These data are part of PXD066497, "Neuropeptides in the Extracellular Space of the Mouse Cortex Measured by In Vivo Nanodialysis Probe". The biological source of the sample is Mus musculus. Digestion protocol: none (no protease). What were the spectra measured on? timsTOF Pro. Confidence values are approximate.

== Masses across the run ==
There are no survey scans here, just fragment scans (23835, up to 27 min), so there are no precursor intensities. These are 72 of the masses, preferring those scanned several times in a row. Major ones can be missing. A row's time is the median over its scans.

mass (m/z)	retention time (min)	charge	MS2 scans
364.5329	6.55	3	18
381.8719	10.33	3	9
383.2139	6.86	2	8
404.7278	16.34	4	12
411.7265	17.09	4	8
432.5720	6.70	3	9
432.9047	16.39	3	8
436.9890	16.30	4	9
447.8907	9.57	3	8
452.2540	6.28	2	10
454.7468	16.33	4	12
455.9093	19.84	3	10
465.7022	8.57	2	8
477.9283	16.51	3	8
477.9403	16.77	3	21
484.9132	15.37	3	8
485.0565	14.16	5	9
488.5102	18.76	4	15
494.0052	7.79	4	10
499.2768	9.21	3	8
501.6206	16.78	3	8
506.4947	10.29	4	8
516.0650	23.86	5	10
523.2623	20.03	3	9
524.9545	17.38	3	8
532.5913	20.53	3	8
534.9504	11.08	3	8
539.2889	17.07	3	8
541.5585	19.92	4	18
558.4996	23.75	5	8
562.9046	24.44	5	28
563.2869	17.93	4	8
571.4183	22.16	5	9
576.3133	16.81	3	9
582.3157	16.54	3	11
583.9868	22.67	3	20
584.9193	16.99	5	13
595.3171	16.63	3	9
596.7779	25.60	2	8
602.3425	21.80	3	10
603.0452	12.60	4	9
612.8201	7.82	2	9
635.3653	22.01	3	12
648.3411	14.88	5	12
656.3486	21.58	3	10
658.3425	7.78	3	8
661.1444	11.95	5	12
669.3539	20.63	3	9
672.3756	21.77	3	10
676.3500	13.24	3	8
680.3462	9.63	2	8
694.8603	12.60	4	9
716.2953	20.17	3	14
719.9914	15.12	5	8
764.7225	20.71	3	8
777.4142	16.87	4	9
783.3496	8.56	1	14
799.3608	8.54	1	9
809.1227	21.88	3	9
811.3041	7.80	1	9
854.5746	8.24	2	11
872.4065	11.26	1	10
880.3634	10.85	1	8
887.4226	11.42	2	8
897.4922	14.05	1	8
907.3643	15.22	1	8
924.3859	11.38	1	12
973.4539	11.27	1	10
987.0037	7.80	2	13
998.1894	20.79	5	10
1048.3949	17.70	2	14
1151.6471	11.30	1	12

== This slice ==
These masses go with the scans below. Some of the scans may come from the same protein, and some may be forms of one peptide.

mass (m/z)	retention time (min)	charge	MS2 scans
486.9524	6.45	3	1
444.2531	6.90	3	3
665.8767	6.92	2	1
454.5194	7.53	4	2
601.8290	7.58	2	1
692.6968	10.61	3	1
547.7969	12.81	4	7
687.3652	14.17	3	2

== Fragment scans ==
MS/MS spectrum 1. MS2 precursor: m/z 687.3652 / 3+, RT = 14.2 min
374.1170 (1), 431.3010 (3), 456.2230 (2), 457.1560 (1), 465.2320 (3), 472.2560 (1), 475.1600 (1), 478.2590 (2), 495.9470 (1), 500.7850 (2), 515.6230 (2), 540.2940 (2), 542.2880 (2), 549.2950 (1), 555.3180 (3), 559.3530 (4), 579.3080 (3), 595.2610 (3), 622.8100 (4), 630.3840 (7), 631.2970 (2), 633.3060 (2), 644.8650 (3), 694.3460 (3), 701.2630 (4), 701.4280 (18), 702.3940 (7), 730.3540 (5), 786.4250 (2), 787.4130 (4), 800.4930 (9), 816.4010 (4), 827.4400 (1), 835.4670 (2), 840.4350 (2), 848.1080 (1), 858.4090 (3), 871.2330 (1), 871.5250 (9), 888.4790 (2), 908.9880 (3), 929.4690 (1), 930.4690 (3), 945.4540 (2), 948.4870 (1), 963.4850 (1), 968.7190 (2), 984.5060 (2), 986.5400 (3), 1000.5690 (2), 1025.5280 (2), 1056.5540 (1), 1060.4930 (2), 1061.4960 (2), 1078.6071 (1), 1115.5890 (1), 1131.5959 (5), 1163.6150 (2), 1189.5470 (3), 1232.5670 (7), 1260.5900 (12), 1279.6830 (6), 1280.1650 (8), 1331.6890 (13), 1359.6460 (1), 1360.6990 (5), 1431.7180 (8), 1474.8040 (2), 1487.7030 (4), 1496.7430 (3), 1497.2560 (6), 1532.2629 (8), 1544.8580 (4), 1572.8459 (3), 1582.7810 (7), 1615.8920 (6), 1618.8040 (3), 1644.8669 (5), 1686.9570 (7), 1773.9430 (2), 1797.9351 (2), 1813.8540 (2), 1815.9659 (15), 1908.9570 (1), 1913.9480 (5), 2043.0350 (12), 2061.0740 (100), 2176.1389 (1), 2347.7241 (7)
Leading candidate: DEETVRKAMEAVAAQGKVK
Assignment confidence: firm, 99%
Assigned peaks: 431.30 -> y4; 559.35 -> y5 +Q; 630.38 -> y6 +A; 701.43 -> y7 +A; 800.49 -> y8 +V; 871.53 -> y9 +A; 1000.57 -> y10 +E; 500.79 -> y10(2+); 1131.60 -> y11 +M; 1686.96 -> y16; 1815.97 -> y17 +E; 374.12 -> b3 +DEE; 475.16 -> b4 +T; 858.41 -> b7 +VRK; 929.47 -> b8 +A; 465.23 -> b8(2+); 1060.49 -> b9 +M; 1189.55 -> b10 +E; 1260.59 -> b11 +A; 1359.65 -> b12 +V; 1913.95 -> b18; 835.47 -> y16-17(2+); 457.16 -> b4-18; 840.44 -> b7-18; 456.22 -> b8-18(2+); 948.49 -> b18-18(2+)

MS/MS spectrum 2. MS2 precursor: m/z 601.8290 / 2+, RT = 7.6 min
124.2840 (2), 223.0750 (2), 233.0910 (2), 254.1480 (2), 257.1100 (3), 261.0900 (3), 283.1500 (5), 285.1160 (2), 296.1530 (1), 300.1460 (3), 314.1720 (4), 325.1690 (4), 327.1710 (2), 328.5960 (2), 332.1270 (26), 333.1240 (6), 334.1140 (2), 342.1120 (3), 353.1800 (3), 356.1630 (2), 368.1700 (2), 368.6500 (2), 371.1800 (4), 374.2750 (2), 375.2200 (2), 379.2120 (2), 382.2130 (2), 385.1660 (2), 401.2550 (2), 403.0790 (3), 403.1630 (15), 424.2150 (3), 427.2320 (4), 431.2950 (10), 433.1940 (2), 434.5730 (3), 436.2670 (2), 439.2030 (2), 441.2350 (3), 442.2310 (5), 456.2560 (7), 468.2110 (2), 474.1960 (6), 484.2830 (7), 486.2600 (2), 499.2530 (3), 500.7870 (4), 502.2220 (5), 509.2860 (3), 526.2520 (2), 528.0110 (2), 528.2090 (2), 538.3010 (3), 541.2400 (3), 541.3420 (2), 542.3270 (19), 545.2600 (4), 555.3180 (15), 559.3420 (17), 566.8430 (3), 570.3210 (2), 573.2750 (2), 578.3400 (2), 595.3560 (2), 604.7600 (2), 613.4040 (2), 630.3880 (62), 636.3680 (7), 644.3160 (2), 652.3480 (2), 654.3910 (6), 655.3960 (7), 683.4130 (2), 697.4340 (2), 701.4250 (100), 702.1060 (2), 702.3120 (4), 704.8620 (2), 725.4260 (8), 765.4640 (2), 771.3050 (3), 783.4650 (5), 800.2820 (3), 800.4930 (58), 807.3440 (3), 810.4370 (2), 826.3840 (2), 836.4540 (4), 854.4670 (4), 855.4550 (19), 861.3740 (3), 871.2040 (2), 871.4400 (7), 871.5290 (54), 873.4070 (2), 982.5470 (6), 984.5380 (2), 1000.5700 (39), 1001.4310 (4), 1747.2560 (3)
Relative to scan 1, this peptide measures about 857.43 Da lighter. Recurring here: scan 1's y4, y5, y6, y7, y8, y9, y10 and y10(2+). Moved by the same mass: scan 1's b11 to 403.16 (b4 here), b12 to 502.22 (b5 here).
Leading candidate: AMEAVAAQGKVK
Assignment confidence: firm, 99%
Assigned peaks: 374.28 -> y3 +KVK; 431.30 -> y4 +G; 559.34 -> y5 +Q; 630.39 -> y6 +A; 701.43 -> y7 +A; 800.49 -> y8 +V; 871.53 -> y9 +A; 436.27 -> y9(2+); 1000.57 -> y10 +E; 500.79 -> y10(2+); 332.13 -> b3 +AME; 403.16 -> b4 +A; 502.22 -> b5 +V; 573.28 -> b6 +A; 644.32 -> b7 +A; 542.33 -> y5-17; 783.47 -> y8-17; 982.55 -> y10-18; 261.09 -> int ME

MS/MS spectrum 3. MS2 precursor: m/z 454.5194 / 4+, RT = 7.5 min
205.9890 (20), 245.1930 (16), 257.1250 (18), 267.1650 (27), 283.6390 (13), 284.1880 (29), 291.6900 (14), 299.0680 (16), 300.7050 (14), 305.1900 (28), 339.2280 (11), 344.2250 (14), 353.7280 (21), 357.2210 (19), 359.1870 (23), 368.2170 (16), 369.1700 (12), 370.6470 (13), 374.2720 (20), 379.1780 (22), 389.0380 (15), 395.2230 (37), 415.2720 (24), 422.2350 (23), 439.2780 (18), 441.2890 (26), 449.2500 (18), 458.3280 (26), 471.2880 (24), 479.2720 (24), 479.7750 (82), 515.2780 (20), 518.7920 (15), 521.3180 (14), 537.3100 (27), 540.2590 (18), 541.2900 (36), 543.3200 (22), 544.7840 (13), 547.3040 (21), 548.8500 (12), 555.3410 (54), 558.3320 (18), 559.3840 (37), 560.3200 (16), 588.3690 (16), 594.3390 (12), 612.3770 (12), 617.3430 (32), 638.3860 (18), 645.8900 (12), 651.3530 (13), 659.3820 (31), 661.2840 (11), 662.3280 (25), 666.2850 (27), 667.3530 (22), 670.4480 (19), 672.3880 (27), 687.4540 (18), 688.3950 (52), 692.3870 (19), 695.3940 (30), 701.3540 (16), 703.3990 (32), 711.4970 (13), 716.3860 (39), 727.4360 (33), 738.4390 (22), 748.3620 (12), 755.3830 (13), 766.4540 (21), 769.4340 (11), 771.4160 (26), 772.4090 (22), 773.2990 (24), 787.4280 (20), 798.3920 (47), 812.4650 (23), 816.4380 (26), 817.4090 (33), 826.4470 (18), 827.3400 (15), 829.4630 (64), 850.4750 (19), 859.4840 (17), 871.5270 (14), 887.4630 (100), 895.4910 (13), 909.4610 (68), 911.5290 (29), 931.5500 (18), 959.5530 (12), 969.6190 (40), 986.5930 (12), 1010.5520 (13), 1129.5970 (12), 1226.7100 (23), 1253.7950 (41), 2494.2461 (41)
Leading candidate: TVRKAMEAVAAQGKVKK
Assignment confidence: good, 90%
Assigned peaks: 374.27 -> y3 +VKK; 559.38 -> y5 +GK; 687.45 -> y6 +Q; 344.23 -> y6(2+); 415.27 -> y8(2+) +AA; 357.22 -> b3 +TVR; 816.44 -> b7; 887.46 -> b8 +A; 826.45 -> b16-17(2+)

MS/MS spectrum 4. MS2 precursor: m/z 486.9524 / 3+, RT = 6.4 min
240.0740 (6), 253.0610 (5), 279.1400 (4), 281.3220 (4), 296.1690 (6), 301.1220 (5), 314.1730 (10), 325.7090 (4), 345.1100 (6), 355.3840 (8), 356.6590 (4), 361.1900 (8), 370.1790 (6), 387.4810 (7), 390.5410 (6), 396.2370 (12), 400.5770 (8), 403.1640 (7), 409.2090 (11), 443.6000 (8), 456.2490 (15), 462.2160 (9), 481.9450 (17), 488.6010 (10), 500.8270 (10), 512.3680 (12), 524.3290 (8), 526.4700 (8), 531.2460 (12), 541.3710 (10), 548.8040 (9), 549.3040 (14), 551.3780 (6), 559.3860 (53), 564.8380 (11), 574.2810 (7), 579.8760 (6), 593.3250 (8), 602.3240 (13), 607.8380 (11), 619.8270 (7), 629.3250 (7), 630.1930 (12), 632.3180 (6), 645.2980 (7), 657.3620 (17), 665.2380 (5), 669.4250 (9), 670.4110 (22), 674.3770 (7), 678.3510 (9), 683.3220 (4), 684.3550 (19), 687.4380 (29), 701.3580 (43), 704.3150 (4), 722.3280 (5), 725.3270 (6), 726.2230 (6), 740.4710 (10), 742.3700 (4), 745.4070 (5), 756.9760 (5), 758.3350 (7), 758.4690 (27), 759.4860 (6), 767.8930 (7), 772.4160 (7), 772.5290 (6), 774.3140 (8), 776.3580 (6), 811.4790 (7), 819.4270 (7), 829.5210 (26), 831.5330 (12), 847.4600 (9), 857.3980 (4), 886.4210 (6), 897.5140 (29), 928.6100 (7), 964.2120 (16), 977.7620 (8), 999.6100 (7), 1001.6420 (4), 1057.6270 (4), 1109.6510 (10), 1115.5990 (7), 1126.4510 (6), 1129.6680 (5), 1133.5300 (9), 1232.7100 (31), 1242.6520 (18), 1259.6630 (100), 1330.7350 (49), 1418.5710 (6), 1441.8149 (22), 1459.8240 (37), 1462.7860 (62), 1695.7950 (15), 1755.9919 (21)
Relative to scan 3, the neutral mass is about 356.21 Da lighter. Recurring here: that scan's y5 and y6. Moved by the same mass: that scan's b8 to 531.25 (b5 here).
Leading candidate: KAMEAVAAQGKVKK
Assignment confidence: firm, 99%
Assigned peaks: 559.39 -> y5; 687.44 -> y6 +Q; 758.47 -> y7 +A; 829.52 -> y8 +A; 928.61 -> y9 +V; 999.61 -> y10 +A; 564.84 -> y11(2+) +E; 1330.74 -> y13 +AM; 531.25 -> b5; 701.36 -> b7 +VA; 772.42 -> b8 +A; 670.41 -> y6-17; 657.36 -> y13-17(2+)

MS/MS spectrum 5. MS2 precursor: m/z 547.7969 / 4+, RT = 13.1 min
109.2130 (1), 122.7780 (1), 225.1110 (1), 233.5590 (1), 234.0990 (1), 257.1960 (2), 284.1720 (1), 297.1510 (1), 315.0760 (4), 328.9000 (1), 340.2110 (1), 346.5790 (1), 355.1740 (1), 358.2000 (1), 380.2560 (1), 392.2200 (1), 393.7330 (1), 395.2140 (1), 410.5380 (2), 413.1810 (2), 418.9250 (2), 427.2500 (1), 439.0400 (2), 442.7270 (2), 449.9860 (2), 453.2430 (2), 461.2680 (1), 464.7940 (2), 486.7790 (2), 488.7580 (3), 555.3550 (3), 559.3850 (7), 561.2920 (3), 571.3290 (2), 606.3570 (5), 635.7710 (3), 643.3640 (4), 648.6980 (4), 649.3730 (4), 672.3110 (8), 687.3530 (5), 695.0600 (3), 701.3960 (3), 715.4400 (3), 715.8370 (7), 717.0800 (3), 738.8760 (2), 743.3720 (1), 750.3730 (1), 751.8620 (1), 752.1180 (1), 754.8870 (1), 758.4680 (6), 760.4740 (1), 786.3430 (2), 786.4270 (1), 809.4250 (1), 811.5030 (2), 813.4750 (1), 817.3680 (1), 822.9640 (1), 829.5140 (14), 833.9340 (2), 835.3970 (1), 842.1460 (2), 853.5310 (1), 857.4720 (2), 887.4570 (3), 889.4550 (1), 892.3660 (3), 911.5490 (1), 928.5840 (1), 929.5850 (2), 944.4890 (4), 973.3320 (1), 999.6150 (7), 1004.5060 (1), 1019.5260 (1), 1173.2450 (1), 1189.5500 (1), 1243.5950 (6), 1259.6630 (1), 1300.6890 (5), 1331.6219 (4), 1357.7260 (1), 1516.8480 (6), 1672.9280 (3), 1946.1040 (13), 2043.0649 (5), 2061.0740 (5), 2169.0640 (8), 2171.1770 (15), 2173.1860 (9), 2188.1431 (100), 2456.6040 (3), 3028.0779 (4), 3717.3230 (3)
Compared with scan 1, the neutral mass is about 128.08 Da heavier. Shifted by that mass: that scan's y4 to 559.39 (y5 here), y7 to 829.51 (y8 here), y8 to 928.58 (y9 here), y9 to 999.62 (y10 here).
Leading candidate: DEETVRKAMEAVAAQGKVKK
Assignment confidence: good, 90%
Assigned peaks: 559.39 -> y5; 829.51 -> y8 +AAQ; 928.58 -> y9 +V; 464.79 -> y9(2+); 999.62 -> y10 +A; 648.70 -> y18(3+); 486.78 -> y18(4+); 715.84 -> b13(2+); 257.20 -> y2-18; 911.55 -> y9-17; 2188.14 -> precursor

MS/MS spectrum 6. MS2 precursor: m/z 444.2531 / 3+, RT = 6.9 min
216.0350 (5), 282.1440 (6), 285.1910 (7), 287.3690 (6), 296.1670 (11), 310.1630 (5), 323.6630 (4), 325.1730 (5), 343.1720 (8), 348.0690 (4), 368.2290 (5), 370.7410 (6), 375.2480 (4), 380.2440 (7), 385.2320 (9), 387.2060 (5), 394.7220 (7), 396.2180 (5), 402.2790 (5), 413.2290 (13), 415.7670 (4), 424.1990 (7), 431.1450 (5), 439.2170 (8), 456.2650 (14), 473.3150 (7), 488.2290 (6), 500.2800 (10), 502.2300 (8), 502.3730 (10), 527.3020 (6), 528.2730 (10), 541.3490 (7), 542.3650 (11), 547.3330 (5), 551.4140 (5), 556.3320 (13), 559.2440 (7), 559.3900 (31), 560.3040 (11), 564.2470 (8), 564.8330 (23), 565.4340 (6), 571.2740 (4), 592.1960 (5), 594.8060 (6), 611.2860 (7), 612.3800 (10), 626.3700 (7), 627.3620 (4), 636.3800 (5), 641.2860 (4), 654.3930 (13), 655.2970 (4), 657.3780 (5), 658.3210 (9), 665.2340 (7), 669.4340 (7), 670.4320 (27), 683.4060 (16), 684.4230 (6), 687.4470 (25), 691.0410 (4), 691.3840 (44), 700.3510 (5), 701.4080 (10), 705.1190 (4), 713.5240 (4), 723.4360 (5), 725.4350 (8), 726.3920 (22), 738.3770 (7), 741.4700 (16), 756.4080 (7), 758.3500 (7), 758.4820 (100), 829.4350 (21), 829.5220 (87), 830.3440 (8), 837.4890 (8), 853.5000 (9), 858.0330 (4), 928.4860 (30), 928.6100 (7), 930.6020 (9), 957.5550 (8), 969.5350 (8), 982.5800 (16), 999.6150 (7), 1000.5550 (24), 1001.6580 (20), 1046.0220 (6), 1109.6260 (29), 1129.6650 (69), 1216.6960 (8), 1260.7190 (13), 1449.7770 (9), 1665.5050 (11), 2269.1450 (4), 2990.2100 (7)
Compared with scan 2, this peptide measures about 128.09 Da heavier. Recurring here: scan 2's b5. Shifted by that mass: scan 2's y3 to 502.37 (y4 here), y4 to 559.39 (y5 here), y5 to 687.45 (y6 here), y6 to 758.48 (y7 here), y7 to 829.52 (y8 here).
Leading candidate: AMEAVAAQGKVKK
Assignment confidence: firm, 99%
Assigned peaks: 502.37 -> y4; 559.39 -> y5 +G; 687.45 -> y6 +Q; 758.48 -> y7 +A; 829.52 -> y8 +A; 999.62 -> y10 +AV; 564.83 -> y11(2+) +E; 502.23 -> b5; 542.37 -> y5-17; 556.33 -> y11-17(2+); 285.19 -> int GKV

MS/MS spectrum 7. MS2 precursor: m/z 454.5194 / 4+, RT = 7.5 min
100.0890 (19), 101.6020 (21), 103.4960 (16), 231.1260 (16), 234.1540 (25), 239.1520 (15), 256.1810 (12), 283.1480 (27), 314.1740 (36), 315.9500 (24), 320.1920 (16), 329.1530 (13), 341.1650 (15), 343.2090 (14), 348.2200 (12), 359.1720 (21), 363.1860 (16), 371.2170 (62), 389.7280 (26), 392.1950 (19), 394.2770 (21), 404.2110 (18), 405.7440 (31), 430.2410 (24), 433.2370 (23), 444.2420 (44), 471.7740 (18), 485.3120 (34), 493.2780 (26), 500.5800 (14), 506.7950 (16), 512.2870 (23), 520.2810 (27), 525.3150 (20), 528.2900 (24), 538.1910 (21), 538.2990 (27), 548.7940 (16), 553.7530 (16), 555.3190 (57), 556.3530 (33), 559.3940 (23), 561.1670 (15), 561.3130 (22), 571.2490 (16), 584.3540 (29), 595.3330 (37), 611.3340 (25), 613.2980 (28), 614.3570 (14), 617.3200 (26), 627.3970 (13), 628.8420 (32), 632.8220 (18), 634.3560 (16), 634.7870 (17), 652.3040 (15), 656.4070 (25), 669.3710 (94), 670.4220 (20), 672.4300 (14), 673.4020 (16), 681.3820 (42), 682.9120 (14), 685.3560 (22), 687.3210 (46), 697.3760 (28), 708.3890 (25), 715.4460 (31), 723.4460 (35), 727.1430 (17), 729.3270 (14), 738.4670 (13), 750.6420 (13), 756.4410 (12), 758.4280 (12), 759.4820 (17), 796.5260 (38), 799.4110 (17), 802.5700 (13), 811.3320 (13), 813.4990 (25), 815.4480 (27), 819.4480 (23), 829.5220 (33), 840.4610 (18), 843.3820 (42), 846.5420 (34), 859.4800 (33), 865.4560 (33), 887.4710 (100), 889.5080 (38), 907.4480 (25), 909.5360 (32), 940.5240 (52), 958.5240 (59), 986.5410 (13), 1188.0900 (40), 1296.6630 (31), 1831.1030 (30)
Against scan 4, the neutral mass is about 356.21 Da heavier. Shared peaks include scan 4's y5 and y8. Moved by the same mass: that scan's b5 to 887.47 (b8 here).
Leading candidate: TVRKAMEAVAAQGKVKK
Assignment confidence: good, 90%
Assigned peaks: 559.39 -> y5; 829.52 -> y8 +AAQ; 485.31 -> b4; 556.35 -> b5 +A; 887.47 -> b8 +MEA; 444.24 -> b8(2+); 986.54 -> b9 +V; 628.84 -> b12(2+) +AAQ; 670.42 -> y6-17; 234.15 -> b4-18(2+); 799.41 -> b7-17; 520.28 -> b10-18(2+); 1296.66 -> b13-17; 859.48 -> a8

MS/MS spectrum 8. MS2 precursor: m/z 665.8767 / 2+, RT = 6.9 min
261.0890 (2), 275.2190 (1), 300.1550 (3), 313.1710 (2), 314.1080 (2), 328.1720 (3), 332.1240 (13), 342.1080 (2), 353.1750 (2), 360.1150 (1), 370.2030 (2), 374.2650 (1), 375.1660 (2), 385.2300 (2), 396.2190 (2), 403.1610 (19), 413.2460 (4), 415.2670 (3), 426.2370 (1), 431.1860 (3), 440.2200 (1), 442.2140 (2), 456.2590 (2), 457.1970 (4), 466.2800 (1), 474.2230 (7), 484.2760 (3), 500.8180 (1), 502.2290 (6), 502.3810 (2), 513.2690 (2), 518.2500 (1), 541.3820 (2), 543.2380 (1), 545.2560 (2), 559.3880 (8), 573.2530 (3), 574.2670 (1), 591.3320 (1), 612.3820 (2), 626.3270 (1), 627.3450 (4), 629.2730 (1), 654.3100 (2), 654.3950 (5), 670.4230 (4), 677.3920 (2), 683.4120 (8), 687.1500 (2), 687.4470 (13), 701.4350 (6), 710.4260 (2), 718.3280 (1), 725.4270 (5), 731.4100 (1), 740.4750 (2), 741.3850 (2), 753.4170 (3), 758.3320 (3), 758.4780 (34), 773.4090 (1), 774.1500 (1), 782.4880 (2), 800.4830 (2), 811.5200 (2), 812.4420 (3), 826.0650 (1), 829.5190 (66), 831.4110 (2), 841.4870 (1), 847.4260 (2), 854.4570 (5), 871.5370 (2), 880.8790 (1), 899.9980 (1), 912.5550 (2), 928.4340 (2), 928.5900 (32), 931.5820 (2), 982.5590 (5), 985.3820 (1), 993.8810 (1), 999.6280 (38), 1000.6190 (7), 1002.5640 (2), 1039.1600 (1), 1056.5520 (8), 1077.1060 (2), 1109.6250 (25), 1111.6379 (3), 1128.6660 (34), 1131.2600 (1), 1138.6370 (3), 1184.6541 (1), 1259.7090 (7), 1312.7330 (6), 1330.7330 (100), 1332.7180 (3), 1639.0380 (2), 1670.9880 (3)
The same neutral mass as scan 6, at another charge and at about the same time. Recurring here: scan 6's b5, y5, y6, y7, y8 and y10.
Leading candidate: AMEAVAAQGKVKK
Assignment confidence: firm, 99%
Assigned peaks: 559.39 -> y5; 687.45 -> y6 +Q; 758.48 -> y7 +A; 829.52 -> y8 +A; 415.27 -> y8(2+); 928.59 -> y9 +V; 999.63 -> y10 +A; 1128.67 -> y11 +E; 1259.71 -> y12 +M; 332.12 -> b3 +AME; 403.16 -> b4 +A; 502.23 -> b5 +V; 1056.55 -> b11; 1184.65 -> b12 +K; 670.42 -> y6-17; 1111.64 -> y11-17; 375.17 -> a4; 261.09 -> int ME; 300.16 -> int EAV; 413.25 -> int QGKV

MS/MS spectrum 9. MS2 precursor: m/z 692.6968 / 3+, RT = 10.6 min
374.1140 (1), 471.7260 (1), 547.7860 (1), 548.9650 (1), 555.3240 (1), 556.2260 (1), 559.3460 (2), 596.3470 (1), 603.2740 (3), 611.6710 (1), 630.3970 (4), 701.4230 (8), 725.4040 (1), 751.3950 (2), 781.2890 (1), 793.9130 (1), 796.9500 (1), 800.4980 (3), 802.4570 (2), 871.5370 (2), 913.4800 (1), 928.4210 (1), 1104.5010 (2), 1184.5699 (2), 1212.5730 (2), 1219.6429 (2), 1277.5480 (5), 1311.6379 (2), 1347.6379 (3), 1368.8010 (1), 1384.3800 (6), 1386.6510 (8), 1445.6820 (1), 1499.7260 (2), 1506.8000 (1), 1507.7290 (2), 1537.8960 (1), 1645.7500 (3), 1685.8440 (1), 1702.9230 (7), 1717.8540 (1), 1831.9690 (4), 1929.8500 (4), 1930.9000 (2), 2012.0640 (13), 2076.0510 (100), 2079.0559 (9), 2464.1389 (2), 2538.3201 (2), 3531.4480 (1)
Against scan 1, the neutral mass is about 15.99 Da heavier. The peaks in common include that scan's b3, y5, y6, y7, y8 and y9.
Leading candidate: DEETVRKAM(+15.99)EAVAAQGKVK
Assignment confidence: good, 90%
Assigned peaks: 559.35 -> y5; 630.40 -> y6 +A; 701.42 -> y7 +A; 800.50 -> y8 +V; 871.54 -> y9 +A; 374.11 -> b3 +DEE; 603.27 -> b10(2+); 556.23 -> b5-18; 1212.57 -> b11-64; 1499.73 -> b14-18

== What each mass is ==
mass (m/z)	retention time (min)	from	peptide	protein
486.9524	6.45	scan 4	KAMEAVAAQGKVKK	Pgam1
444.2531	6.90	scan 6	AMEAVAAQGKVKK	Pgam1
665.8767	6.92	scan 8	AMEAVAAQGKVKK	Pgam1
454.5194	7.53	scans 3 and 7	TVRKAMEAVAAQGKVKK	Pgam1
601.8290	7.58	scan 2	AMEAVAAQGKVK	Pgam1
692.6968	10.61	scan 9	DEETVRKAM(+15.99)EAVAAQGKVK	Pgam1
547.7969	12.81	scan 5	DEETVRKAMEAVAAQGKVKK	Pgam1
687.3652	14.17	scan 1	DEETVRKAMEAVAAQGKVK	Pgam1

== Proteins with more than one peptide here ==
- Scans 1, 2, 3, 4, 5, 6, 7, 8 and 9: 6 peptides of Phosphoglycerate mutase 1 (Pgam1, Q9DBJ1). These scans cover residues 235-254 of its 254 residues.